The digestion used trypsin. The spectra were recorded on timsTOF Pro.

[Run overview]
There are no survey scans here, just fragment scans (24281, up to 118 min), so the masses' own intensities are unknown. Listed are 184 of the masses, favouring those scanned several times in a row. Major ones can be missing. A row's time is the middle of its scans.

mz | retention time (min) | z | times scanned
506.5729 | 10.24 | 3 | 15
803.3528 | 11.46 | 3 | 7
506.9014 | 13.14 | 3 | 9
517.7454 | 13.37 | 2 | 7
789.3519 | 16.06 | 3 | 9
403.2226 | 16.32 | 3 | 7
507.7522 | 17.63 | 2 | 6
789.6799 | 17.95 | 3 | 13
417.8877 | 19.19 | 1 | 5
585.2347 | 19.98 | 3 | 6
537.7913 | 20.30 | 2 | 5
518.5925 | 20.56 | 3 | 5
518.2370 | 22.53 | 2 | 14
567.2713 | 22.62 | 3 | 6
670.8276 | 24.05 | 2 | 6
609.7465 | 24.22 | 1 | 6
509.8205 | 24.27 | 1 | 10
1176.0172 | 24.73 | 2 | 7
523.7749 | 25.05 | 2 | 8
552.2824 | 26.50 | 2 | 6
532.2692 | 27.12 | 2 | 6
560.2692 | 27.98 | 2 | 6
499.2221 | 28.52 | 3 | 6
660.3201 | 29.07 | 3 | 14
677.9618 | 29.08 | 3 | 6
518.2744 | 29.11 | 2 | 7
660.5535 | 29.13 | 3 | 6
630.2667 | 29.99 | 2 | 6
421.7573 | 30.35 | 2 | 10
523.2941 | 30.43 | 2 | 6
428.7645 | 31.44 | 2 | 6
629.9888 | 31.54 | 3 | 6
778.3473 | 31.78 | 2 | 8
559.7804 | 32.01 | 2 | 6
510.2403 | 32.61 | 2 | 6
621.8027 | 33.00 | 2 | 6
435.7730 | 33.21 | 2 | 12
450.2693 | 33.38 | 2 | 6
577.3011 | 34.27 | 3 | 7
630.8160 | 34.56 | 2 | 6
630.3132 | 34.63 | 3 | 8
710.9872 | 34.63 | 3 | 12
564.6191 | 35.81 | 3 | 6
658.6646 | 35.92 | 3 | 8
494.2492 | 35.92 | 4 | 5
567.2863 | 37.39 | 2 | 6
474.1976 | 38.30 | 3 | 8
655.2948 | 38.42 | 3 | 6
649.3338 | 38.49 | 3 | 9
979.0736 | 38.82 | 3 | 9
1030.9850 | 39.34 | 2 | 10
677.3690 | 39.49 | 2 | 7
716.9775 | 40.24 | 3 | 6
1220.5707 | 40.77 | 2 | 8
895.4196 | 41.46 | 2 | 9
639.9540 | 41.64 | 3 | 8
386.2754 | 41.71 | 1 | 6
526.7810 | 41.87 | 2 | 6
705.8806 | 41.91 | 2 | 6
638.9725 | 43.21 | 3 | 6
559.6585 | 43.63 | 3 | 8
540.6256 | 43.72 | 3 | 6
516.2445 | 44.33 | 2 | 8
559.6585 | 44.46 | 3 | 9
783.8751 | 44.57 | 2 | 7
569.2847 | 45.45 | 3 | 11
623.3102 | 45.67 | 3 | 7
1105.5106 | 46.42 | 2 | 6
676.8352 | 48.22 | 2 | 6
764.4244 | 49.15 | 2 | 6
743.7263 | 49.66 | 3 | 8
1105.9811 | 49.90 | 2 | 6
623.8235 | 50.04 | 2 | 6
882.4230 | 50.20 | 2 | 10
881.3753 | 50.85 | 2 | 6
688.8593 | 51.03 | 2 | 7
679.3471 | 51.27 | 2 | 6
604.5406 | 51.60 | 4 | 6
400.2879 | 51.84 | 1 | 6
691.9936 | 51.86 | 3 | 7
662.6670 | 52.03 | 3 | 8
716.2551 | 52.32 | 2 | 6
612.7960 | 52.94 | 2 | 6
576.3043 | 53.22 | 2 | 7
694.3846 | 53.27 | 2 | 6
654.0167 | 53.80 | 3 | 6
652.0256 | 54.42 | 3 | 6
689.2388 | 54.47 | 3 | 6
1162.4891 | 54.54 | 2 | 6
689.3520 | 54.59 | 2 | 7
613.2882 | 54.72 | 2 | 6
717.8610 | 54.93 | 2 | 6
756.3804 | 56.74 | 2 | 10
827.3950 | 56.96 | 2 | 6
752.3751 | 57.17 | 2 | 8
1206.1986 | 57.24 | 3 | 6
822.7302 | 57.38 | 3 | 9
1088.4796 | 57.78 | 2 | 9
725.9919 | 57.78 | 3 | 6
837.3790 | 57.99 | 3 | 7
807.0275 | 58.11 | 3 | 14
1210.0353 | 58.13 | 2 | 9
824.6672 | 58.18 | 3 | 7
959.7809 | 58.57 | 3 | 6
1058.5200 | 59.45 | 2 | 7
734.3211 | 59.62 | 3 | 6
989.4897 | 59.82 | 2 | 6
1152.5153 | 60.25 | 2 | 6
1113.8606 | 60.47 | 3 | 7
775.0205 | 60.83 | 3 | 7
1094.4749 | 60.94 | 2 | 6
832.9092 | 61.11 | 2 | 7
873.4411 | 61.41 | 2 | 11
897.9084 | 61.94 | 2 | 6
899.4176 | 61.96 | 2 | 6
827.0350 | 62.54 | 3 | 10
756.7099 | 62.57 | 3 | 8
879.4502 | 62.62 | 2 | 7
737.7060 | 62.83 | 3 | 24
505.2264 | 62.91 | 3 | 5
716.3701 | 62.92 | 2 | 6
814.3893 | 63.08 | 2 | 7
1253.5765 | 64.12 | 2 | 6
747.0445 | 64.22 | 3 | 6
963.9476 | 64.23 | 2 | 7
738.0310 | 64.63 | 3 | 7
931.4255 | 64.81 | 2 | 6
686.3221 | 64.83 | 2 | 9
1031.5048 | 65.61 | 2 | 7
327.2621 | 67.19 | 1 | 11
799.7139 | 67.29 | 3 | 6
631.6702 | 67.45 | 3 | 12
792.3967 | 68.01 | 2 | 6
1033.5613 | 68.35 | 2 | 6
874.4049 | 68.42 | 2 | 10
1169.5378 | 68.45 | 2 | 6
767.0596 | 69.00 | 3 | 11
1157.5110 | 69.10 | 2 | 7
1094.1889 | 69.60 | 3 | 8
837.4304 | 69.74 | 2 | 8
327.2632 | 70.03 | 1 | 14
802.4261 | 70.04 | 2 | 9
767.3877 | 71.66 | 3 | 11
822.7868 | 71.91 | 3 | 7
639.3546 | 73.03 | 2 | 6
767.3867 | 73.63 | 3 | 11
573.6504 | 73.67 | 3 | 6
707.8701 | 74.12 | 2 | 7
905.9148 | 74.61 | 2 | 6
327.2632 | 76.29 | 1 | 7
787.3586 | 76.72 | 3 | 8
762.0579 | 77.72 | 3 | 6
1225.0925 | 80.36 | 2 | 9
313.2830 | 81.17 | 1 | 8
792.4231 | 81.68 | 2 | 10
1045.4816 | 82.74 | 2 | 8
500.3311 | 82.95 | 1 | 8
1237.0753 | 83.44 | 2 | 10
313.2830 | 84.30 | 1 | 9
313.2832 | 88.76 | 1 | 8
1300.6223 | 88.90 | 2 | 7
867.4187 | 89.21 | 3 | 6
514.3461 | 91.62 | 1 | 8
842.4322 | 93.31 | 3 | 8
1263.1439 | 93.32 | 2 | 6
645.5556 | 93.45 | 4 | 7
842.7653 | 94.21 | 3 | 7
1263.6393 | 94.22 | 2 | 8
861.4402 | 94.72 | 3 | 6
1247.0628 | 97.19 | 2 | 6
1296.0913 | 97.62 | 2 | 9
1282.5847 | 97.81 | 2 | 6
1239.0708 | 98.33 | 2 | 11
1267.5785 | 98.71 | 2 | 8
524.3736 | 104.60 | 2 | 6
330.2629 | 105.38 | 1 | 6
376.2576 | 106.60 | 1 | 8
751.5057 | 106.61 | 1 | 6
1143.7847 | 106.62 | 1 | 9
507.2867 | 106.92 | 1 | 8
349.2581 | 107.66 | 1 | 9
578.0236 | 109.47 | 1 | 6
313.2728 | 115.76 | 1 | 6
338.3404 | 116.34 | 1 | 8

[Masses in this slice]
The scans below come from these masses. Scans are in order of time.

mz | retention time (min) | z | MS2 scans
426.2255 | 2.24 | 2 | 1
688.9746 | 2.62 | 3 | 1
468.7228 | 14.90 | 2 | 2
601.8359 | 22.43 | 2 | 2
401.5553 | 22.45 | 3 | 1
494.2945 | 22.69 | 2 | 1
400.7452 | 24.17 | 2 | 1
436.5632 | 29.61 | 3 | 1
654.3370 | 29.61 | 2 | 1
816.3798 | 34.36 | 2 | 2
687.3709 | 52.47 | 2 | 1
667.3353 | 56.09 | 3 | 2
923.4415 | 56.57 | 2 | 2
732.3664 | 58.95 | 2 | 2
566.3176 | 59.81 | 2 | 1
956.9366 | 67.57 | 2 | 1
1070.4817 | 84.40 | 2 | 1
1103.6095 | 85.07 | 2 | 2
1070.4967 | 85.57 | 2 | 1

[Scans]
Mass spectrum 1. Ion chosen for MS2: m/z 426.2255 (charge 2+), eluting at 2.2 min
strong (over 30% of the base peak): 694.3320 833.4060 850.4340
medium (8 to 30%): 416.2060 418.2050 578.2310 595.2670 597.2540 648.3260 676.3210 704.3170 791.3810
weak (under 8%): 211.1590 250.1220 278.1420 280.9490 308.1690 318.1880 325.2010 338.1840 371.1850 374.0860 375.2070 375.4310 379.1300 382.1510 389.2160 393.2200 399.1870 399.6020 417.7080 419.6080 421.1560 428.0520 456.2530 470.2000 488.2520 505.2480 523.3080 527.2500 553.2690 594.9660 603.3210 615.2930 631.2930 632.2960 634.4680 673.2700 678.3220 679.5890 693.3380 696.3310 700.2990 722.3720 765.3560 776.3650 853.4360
Peak annotations: no assignments
Potential peptides: no peptide assigned

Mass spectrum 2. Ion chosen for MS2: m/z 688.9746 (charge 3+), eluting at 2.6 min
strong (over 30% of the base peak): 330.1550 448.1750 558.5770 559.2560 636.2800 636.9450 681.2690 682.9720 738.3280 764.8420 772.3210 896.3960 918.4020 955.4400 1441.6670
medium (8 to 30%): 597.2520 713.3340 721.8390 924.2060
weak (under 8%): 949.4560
Peak annotations: prec-H2O(3+) (682.97) | y7 (738.33) | y16(2+) (764.84) | y19(2+) (918.40) | y15 (1441.67)
Potential peptides:
1) SAAGSYSGSRTGASSNTSSSSR (confidence 60%)

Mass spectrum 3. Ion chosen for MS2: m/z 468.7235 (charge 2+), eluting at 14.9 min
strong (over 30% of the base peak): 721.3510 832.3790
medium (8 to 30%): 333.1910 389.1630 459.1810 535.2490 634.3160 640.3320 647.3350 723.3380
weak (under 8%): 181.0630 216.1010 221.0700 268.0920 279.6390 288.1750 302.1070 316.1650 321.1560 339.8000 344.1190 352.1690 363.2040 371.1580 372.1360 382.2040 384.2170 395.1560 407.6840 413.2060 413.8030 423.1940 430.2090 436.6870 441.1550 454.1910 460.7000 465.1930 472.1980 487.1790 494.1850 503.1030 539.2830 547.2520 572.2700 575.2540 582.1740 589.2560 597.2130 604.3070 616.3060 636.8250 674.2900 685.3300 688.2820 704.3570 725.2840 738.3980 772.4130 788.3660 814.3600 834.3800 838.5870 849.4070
Peak annotations: y2-NH3 (316.17) | y2 (333.19) | y6-H2O(2+) (352.17) | internal SVSD (389.16) | y3-H2O (430.21) | b5-NH3 (472.20) | y4 (535.25) | y5-H2O (616.31) | y5 (634.32) | y6 (721.35) | y7-NH3 (832.38) | y7 (849.41)
Potential peptides:
1) SQSVSDWK (confidence 99%)

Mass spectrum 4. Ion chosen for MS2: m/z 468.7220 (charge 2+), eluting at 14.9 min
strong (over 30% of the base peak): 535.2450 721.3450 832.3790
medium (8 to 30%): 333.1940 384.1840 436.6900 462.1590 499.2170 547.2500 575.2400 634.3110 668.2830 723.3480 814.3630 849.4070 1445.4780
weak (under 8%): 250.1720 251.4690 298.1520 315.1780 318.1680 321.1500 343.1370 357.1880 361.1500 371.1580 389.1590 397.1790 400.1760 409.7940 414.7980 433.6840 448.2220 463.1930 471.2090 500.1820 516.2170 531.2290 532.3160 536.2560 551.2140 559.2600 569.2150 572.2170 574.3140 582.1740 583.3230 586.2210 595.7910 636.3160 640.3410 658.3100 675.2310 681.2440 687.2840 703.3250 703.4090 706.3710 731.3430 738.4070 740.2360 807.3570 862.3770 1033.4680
Same precursor as scan 3 and at about the same time. Recurring here: that scan's y2, y4, y5, y6 and y7.
Peak annotations: y2-H2O (315.18) | y2 (333.19) | b4-H2O (384.18) | y3 (448.22) | b5-H2O (471.21) | y4 (535.25) | y5 (634.31) | y6-H2O (703.33) | y6 (721.35) | y7-NH3 (832.38) | y7 (849.41)
Potential peptides:
1) SQSVSDWK (confidence 99%)

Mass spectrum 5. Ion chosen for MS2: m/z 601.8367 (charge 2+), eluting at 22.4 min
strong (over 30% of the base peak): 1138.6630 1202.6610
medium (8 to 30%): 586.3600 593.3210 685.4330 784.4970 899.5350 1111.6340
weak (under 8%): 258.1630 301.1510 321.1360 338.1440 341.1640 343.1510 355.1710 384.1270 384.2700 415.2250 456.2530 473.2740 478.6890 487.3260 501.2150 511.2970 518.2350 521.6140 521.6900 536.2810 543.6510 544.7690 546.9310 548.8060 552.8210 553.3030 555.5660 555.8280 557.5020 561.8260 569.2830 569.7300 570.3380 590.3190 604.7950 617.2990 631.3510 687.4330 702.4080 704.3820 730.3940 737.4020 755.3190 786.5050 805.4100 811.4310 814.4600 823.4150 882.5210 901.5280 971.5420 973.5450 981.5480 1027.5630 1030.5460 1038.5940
Peak annotations: b3-CH4SO (355.17) | b7(2+) (415.23) | y5-NH3 (456.25) | y5 (473.27) | b4-NH3 (501.22) | b4 (518.24) | b5-CH4SO (553.30) | y6 (586.36) | prec-NH3(2+) (593.32) | b5 (617.30) | y7 (685.43) | b6 (730.39) | y8 (784.50) | b7-H2O (811.43) | y9-NH3 (882.52) | y9 (899.54) | b9 (971.54) | y10-NH3 (1038.59) | prec (1202.66)
Potential peptides:
1) M[Oxidation]RDVVIVAAGR (confidence 99%)

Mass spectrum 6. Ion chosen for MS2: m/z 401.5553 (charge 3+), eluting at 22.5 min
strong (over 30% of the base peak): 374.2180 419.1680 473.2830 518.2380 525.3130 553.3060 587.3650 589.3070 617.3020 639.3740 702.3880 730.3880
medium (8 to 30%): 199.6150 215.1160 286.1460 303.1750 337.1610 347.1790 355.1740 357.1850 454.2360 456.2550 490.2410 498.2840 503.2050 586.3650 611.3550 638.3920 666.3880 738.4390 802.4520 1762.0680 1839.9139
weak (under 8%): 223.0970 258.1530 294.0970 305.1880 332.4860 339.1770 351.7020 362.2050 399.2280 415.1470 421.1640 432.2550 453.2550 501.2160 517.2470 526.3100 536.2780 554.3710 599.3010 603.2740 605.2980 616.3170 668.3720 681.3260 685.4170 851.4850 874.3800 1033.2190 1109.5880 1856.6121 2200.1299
Same neutral mass as scan 5, in a different charge state and at about the same time. Shared peaks include that scan's b4, b5, b6, y5 and y6.
Peak annotations: y2-NH3 (215.12) | y3-NH3 (286.15) | y3 (303.18) | b3-CH4SO (355.17) | y4-NH3 (357.19) | y4 (374.22) | b3 (419.17) | b4-CH4SO (454.24) | y5-NH3 (456.26) | y5 (473.28) | a4 (490.24) | b4-NH3 (501.22) | b4 (518.24) | b5-CH4SO (553.31) | y6 (586.37) | a5 (589.31) | b5-H2O (599.30) | b5 (617.30) | b6-CH4SO (666.39) | b6 (730.39)
Potential peptides:
1) M[Oxidation]RDVVIVAAGR (confidence 99%)

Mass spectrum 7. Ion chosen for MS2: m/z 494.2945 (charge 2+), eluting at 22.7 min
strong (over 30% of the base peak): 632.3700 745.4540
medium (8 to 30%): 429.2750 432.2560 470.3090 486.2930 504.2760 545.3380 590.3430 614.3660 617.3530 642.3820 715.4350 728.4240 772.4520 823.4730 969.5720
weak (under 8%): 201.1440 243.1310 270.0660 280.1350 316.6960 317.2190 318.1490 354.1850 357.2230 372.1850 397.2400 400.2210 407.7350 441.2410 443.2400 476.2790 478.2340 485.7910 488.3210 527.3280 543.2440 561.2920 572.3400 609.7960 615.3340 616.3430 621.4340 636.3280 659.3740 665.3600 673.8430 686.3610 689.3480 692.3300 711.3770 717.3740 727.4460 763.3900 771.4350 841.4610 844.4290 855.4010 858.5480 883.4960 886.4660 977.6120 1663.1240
Peak annotations: b2 (243.13) | y5(2+) (316.70) | internal SIR (357.22) | y3 (432.26) | internal LSIR (470.31) | prec-NH3(2+) (485.79) | y4-H2O (527.33) | y4 (545.34) | y5-H2O (614.37) | y5-NH3 (615.33) | y5 (632.37) | y6-H2O (727.45) | y6-NH3 (728.42) | y6 (745.45) | b7-H2O (823.47) | b7 (841.46) | y7 (858.55)
Potential peptides:
1) EILSIREK (confidence 99%)

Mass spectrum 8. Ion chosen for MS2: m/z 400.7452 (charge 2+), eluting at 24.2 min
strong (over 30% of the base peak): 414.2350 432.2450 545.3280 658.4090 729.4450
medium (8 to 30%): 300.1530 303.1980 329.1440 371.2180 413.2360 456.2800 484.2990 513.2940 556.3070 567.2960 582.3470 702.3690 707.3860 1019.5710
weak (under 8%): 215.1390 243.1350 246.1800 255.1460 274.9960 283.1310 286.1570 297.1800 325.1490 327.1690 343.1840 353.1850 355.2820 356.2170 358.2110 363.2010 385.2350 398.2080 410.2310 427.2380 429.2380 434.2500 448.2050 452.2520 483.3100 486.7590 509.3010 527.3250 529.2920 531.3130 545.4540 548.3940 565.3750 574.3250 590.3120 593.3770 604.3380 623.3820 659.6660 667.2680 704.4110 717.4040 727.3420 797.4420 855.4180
Peak annotations: y2 (246.18) | internal IEG (300.15) | y3 (303.20) | y7-H2O(2+) (356.22) | internal IIEG (413.24) | y4-H2O (414.24) | y4 (432.25) | y5-H2O (527.33) | y5 (545.33) | y6 (658.41) | y7 (729.45)
Potential peptides:
1) AAIIEGVK (confidence 99%)

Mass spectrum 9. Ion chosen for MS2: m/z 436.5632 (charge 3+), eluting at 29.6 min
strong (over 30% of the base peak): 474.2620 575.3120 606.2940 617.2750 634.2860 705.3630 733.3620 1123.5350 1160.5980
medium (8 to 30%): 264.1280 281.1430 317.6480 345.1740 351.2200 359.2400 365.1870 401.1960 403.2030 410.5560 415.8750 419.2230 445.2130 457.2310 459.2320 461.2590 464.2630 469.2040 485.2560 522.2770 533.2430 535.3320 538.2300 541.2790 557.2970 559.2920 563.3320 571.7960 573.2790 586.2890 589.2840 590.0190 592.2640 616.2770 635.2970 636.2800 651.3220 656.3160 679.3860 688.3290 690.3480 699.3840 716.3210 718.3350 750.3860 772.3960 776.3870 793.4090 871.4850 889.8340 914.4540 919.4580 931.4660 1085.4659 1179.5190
Peak annotations: b5(2+) (317.65) | y3 (359.24) | b3-NH3 (401.20) | y4-NH3 (457.23) | y4 (474.26) | b4 (533.24) | y5-H2O (557.30) | y10-H2O(2+) (571.80) | y5 (575.31) | a5 (606.29) | b5-H2O (616.28) | b5-NH3 (617.28) | b5 (634.29) | a6 (705.36) | b6-NH3 (716.32) | b6 (733.36) | y10 (1160.60)
Potential peptides:
1) FNRDTVTDIAR (confidence 99%)

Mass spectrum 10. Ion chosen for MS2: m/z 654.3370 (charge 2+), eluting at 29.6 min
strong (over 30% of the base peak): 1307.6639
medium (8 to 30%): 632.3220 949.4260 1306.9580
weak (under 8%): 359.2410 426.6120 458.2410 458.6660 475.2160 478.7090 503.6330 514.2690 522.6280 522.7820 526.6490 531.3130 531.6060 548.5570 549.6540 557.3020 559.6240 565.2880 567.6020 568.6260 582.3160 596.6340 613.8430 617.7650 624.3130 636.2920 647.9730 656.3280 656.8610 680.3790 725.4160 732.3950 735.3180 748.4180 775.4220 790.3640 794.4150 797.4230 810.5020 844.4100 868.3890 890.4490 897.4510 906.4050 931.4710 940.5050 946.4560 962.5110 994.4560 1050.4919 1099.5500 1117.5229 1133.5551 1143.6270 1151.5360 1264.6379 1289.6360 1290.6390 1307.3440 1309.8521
Peak annotations: y3 (359.24) | b8(2+) (475.22) | y5-H2O (557.30) | y7 (775.42) | y8 (890.45) | b8 (949.43) | b10 (1133.56) | prec (1307.66)
Potential peptides:
1) FNRDTVTDIAR (confidence 90%)

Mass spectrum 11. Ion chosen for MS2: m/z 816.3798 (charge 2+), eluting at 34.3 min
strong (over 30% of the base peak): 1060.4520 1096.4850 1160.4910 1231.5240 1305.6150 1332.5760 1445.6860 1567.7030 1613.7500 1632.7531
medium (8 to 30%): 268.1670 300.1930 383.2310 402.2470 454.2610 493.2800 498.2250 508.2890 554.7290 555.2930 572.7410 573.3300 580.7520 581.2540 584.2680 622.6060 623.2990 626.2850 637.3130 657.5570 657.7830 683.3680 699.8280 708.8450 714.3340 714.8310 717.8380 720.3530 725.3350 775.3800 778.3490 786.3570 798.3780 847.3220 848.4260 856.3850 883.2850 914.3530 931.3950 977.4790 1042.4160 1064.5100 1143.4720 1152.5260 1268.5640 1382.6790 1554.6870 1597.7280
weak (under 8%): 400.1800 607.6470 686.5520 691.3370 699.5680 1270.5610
Peak annotations: b3 (300.19) | b4-H2O (383.23) | b5-H2O (454.26) | y4 (508.29) | b6 (573.33) | y9(2+) (580.75) | y5 (637.31) | y11-H2O(2+) (657.78) | b7-H2O (683.37) | y12-H2O(2+) (714.33) | y12-NH3(2+) (714.83) | y7-NH3 (914.35) | y7 (931.40) | y8-NH3 (1042.42) | y9-NH3 (1143.47) | y9 (1160.49) | y10 (1231.52) | y11 (1332.58) | y12 (1445.69)
Potential peptides:
1) SVITATQM[Dioxidation]METM[Oxidation]IK (confidence 45%)
2) SVITATQMM[Dioxidation]ETM[Oxidation]IK (confidence 40%)
These differ only in where the modification sits.

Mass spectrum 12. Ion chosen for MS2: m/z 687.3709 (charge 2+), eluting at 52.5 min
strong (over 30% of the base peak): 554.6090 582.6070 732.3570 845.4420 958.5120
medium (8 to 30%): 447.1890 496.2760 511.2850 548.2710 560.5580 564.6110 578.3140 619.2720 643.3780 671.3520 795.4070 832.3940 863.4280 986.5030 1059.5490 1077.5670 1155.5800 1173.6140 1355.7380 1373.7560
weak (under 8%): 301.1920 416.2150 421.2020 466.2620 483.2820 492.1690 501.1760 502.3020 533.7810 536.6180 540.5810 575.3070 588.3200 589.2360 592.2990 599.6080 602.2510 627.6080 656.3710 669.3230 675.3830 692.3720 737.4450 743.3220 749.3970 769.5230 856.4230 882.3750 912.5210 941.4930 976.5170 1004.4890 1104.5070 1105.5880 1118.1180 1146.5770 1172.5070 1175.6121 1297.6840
Peak annotations: b4 (416.22) | b5-H2O (511.29) | y6-NH3 (602.25) | y6 (619.27) | y7 (732.36) | b7-H2O (737.45) | y8 (845.44) | y9-NH3 (941.49) | y11 (1173.61)
Potential peptides:
1) SLNTLILNSGADR (confidence 90%)

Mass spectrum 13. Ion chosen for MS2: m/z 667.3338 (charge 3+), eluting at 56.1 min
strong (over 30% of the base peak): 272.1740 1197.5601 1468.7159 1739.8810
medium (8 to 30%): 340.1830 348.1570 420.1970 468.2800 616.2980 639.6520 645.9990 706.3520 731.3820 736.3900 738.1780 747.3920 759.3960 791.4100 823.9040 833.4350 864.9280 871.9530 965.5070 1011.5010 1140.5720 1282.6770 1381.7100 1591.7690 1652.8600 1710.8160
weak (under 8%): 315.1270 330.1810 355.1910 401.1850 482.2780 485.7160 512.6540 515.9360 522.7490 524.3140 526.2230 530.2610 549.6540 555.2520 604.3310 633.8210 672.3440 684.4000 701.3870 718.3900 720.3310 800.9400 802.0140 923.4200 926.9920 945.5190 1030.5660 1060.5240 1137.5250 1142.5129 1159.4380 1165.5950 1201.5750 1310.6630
Peak annotations: y2 (272.17) | internal PEL (340.18) | b3 (348.16) | b4-H2O (401.19) | b5-CH4SO (468.28) | y12(2+) (706.35) | y14(2+) (791.41) | b16(2+) (864.93) | y17(2+) (926.99) | y11 (1282.68) | y13 (1468.72) | y15 (1652.86) | b16-H2O (1710.82) | y16 (1739.88)
Potential peptides:
1) M[Oxidation]LSAIGEPELIDTARDPR (confidence 90%)

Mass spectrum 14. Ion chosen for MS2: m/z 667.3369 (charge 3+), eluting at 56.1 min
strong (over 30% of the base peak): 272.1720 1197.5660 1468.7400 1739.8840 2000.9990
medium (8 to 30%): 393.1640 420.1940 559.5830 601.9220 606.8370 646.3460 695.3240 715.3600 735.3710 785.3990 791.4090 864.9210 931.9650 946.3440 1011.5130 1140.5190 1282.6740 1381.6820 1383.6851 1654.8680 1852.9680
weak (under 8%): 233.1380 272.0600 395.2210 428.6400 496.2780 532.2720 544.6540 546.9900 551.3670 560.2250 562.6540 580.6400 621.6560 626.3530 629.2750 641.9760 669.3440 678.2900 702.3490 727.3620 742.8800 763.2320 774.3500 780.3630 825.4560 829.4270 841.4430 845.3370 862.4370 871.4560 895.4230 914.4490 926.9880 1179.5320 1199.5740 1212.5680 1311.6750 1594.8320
Same precursor as scan 13 and at about the same time. The peaks in common include scan 13's b16(2+), y2, y11, y13, y14(2+), y16 and y17(2+).
Peak annotations: y2 (272.17) | b5 (532.27) | internal PELIDT (669.34) | y14(2+) (791.41) | b16(2+) (864.92) | y17(2+) (926.99) | y11 (1282.67) | y13 (1468.74) | y16 (1739.88) | y17 (1852.97)
Potential peptides:
1) M[Oxidation]LSAIGEPELIDTARDPR (confidence 90%)

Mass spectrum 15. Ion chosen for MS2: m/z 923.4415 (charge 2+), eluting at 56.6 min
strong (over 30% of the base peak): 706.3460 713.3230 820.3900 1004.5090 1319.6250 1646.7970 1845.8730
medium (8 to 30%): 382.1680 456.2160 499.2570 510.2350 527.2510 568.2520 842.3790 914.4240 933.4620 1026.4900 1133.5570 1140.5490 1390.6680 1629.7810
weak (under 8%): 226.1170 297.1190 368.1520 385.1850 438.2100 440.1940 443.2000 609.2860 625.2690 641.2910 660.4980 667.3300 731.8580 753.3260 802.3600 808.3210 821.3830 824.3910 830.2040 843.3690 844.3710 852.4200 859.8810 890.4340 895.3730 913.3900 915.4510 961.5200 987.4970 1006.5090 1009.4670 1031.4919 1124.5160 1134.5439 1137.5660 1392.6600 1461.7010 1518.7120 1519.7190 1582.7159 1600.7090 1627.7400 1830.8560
Peak annotations: b4-NH3 (368.15) | b4 (385.19) | b5-H2O (438.21) | b5 (456.22) | a6 (499.26) | b6-NH3 (510.24) | b6 (527.25) | y5 (609.29) | y6 (706.35) | b7 (713.32) | y7 (820.39) | b8 (842.38) | prec-H2O(2+) (914.42) | y8-H2O (915.45) | y8 (933.46) | y9-NH3 (987.50) | y9 (1004.51) | b10-NH3 (1009.47) | b10 (1026.49) | y10 (1133.56) | b11 (1140.55) | y11 (1319.63) | y12 (1390.67) | y13 (1461.70) | y14 (1518.71) | y14 isotope (1519.72) | b15-H2O (1582.72) | b15 (1600.71) | y15-NH3 (1629.78) | y15 (1646.80) | prec (1845.87)
Potential peptides:
1) AQQGAAWEAINPEYAAR (confidence 99%)

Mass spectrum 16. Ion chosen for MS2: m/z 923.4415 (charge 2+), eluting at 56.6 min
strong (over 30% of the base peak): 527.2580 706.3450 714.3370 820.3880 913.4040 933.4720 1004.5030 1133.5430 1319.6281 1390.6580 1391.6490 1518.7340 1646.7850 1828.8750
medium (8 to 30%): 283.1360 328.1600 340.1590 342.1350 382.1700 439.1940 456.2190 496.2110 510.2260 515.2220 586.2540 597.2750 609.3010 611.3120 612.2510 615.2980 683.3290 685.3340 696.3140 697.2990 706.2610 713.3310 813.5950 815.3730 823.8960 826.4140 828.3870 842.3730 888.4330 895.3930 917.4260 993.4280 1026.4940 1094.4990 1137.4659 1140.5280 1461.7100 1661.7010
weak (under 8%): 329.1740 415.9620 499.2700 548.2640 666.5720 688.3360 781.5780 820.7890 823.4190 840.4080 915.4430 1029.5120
Same precursor as scan 15 and at about the same time. Recurring here: that scan's y8, y9, y10, y11, y12, y13, y14 and y15.
Peak annotations: b3 (328.16) | b5-NH3 (439.19) | b5 (456.22) | b6-NH3 (510.23) | b6 (527.26) | y5 (609.30) | a7 (685.33) | y6-H2O (688.34) | b7-NH3 (696.31) | y6 (706.35) | b7 (713.33) | y15-NH3(2+) (815.37) | y7 (820.39) | y15(2+) (823.90) | b8 (842.37) | b9-H2O (895.39) | b9 (913.40) | y8 (933.47) | y9 (1004.50) | b10 (1026.49) | y10 (1133.54) | b11 (1140.53) | y11 (1319.63) | y12 (1390.66) | y13 (1461.71) | y14 (1518.73) | y15 (1646.79)
Potential peptides:
1) AQQGAAWEAINPEYAAR (confidence 99%)

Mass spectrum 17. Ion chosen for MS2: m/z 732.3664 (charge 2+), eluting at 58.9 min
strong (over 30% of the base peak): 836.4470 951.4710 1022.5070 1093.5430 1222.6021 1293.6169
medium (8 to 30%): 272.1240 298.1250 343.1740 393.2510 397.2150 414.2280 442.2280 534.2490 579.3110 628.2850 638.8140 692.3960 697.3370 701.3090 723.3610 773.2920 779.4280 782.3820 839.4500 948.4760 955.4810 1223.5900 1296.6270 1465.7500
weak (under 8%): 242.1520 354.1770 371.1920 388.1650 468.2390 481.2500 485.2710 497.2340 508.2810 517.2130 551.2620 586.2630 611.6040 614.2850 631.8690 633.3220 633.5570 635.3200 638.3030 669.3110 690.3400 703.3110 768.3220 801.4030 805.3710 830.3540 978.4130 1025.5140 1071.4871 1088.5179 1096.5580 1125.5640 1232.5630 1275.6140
Peak annotations: b3 (242.15) | internal AEA (272.12) | b4 (371.19) | y3 (393.25) | b5 (442.23) | y4 (508.28) | y5 (579.31) | b7 (628.29) | y13-H2O(2+) (638.30) | y13-NH3(2+) (638.81) | y6 (692.40) | prec-H2O(2+) (723.36) | y7 (779.43) | y8 (836.45) | y9 (951.47) | y10 (1022.51) | b12 (1071.49) | y11 (1093.54) | y12 (1222.60) | y13-H2O (1275.61) | y13 (1293.62)
Potential peptides:
1) AVAEAADGSLADFVK (confidence 99%)

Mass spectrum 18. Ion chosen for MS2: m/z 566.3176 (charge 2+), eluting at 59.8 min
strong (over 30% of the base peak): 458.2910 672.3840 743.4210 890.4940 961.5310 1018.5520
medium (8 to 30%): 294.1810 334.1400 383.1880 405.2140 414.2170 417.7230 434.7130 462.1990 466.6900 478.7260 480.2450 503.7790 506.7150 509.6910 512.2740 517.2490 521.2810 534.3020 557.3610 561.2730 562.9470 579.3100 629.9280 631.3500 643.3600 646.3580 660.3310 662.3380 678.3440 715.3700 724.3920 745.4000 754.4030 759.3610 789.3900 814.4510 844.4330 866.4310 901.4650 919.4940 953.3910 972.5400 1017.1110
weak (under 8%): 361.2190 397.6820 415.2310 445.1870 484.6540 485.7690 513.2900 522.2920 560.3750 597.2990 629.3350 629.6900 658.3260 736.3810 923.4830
Peak annotations: no assignments
Potential peptides: no confident match

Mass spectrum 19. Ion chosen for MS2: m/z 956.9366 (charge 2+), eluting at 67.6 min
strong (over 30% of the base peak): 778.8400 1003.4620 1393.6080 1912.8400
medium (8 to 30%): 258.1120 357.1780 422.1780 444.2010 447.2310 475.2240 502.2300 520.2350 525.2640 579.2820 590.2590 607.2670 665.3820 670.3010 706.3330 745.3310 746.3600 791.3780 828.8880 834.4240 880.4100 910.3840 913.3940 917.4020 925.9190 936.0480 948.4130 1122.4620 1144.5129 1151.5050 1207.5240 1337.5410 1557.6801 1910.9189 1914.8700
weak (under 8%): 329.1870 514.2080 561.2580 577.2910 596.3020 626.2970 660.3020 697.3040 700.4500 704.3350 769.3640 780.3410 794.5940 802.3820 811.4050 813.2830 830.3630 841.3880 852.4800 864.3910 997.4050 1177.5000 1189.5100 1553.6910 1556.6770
Peak annotations: b3 (258.11) | b4 (357.18) | y3 (447.23) | y8(2+) (502.23) | b5 (520.24) | b6 (607.27) | y12(2+) (697.30) | y5 (704.34) | b7 (706.33) | b8-H2O (745.33) | y13(2+) (778.84) | y6 (791.38) | b9 (910.38) | prec-NH3(2+) (948.41) | y8 (1003.46) | b11 (1122.46) | y10-H2O (1189.51) | y10 (1207.52) | y12 (1393.61) | y13 (1556.68) | y13 isotope (1557.68) | prec (1912.84)
Potential peptides:
1) EGAVYSVGM[Oxidation]PDSWANWK (confidence 98%)

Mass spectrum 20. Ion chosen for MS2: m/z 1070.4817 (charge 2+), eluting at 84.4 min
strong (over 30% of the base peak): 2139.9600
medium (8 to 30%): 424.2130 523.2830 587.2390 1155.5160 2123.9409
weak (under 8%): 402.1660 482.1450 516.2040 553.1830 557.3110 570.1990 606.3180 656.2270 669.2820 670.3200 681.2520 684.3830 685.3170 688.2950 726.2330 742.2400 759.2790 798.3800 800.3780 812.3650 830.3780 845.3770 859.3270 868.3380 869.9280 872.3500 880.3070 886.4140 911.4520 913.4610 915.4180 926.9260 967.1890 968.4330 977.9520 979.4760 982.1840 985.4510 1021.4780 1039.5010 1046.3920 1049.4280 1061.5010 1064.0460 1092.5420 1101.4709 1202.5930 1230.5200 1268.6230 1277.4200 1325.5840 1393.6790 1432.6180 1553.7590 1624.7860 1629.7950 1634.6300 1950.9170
Peak annotations: b4 (402.17) | y3 (424.21) | b5 (516.20) | y4 (523.28) | b6 (587.24) | y5-CH4SO (606.32) | y5 (670.32) | b8 (759.28) | y6 (798.38) | y15(2+) (869.93) | y7 (911.45) | b10-NH3 (968.43) | y17(2+) (977.95) | b10 (985.45) | prec-H2O(2+) (1061.50) | y9 (1155.52) | y10 (1268.62) | b13-NH3 (1325.58) | y13 (1553.76) | y14 (1624.79)
Potential peptides:
1) NATDNAGDLIDELQM[Oxidation]VYNK (confidence 99%)

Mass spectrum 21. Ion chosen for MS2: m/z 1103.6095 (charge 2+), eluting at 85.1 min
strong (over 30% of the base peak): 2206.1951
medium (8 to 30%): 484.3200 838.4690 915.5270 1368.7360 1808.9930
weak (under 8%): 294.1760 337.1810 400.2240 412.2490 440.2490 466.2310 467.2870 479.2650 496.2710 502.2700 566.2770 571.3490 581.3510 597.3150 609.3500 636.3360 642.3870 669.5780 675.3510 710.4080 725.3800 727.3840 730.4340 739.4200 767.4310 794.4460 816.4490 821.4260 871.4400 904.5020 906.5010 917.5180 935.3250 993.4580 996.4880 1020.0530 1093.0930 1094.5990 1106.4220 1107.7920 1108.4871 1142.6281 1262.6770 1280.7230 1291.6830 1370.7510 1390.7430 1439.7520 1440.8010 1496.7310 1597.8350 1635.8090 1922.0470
Peak annotations: internal PITGA (440.25) | y4-NH3 (467.29) | y4 (484.32) | b5 (496.27) | y5 (571.35) | b6 (609.35) | y12(2+) (636.34) | y6 (642.39) | b7 (710.41) | b8 (767.43) | y8 (816.45) | b9 (838.47) | y18(2+) (904.50) | y9 (915.53) | b10-H2O (917.52) | prec-H2O(2+) (1094.60) | y11 (1142.63) | b13 (1291.68) | y13 (1368.74) | b14 (1390.74) | y14 (1439.75) | y16 (1597.84) | prec (2206.20)
Potential peptides:
1) GLDLPITGAPEQVVSSASPVIR (confidence 99%)

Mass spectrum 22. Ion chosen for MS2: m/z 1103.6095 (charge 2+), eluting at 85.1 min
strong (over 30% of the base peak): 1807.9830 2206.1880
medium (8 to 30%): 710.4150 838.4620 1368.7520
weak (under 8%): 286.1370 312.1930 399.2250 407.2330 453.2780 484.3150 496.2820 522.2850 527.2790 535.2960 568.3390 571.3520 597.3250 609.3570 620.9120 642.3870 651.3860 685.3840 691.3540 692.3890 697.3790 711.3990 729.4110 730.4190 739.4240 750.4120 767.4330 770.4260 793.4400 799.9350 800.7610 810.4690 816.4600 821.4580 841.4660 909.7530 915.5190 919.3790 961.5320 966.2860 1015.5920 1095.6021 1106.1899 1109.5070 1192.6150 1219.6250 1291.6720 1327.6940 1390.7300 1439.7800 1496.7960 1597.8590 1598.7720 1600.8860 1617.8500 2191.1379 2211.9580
Same precursor as scan 21 and at about the same time. Recurring here: that scan's y4, y5, y6, y8, y9, y13, y14 and y16.
Peak annotations: b3 (286.14) | b4 (399.23) | y4 (484.32) | b5 (496.28) | y5 (571.35) | b6 (609.36) | y6 (642.39) | b7-H2O (692.39) | b7 (710.42) | y14-H2O(2+) (711.40) | y7 (729.41) | b8 (767.43) | a9 (810.47) | y8 (816.46) | b9 (838.46) | y9 (915.52) | b12 (1192.62) | b13 (1291.67) | y13 (1368.75) | b14 (1390.73) | y14 (1439.78) | y15 (1496.80) | y16 (1597.86) | b17-H2O (1617.85) | y18 (1807.98) | prec (2206.19)
Potential peptides:
1) GLDLPITGAPEQVVSSASPVIR (confidence 99%)

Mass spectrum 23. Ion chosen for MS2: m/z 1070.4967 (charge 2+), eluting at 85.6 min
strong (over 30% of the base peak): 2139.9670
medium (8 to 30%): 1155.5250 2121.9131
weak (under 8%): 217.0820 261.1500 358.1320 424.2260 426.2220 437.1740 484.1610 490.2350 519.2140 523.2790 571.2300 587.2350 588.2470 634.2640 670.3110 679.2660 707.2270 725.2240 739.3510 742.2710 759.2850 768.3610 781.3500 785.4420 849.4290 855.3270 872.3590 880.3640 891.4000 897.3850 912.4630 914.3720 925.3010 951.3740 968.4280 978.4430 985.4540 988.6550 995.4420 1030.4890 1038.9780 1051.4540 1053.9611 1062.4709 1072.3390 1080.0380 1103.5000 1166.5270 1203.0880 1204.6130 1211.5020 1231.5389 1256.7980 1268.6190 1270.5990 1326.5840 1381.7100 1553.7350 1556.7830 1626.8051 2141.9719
Same precursor as scan 20. Recurring here: that scan's b6, b8, b10, y4, y5, y9, y10 and y13.
Peak annotations: y2 (261.15) | internal DNAG (358.13) | y3 (424.23) | y4 (523.28) | b6 (587.24) | y5 (670.31) | b8-NH3 (742.27) | b8 (759.29) | y13-H2O(2+) (768.36) | y6-NH3 (781.35) | b9-NH3 (855.33) | b9 (872.36) | b10-NH3 (968.43) | b10 (985.45) | y9 (1155.53) | y10-CH4SO (1204.61) | b12-H2O (1211.50) | y10 (1268.62) | y11 (1381.71) | y13 (1553.74) | prec (2139.97)
Potential peptides:
1) NATDNAGDLIDELQM[Oxidation]VYNK (confidence 90%)

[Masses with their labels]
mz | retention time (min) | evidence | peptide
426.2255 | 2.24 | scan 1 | unassigned
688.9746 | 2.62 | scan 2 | SAAGSYSGSRTGASSNTSSSSR (uncertain)
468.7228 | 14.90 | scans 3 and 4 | SQSVSDWK
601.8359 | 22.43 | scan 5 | M[Oxidation]RDVVIVAAGR
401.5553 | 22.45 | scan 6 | M[Oxidation]RDVVIVAAGR
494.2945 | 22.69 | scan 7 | EILSIREK
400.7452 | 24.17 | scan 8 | AAIIEGVK
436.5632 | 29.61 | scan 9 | FNRDTVTDIAR
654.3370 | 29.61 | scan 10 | FNRDTVTDIAR
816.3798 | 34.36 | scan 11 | SVITATQM[Dioxidation]METM[Oxidation]IK (site uncertain)
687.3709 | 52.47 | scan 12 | SLNTLILNSGADR
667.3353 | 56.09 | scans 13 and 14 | M[Oxidation]LSAIGEPELIDTARDPR
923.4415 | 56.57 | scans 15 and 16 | AQQGAAWEAINPEYAAR
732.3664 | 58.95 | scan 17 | AVAEAADGSLADFVK
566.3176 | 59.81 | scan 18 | unassigned
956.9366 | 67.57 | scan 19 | EGAVYSVGM[Oxidation]PDSWANWK
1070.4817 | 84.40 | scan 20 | NATDNAGDLIDELQM[Oxidation]VYNK
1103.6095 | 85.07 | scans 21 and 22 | GLDLPITGAPEQVVSSASPVIR
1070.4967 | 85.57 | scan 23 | NATDNAGDLIDELQM[Oxidation]VYNK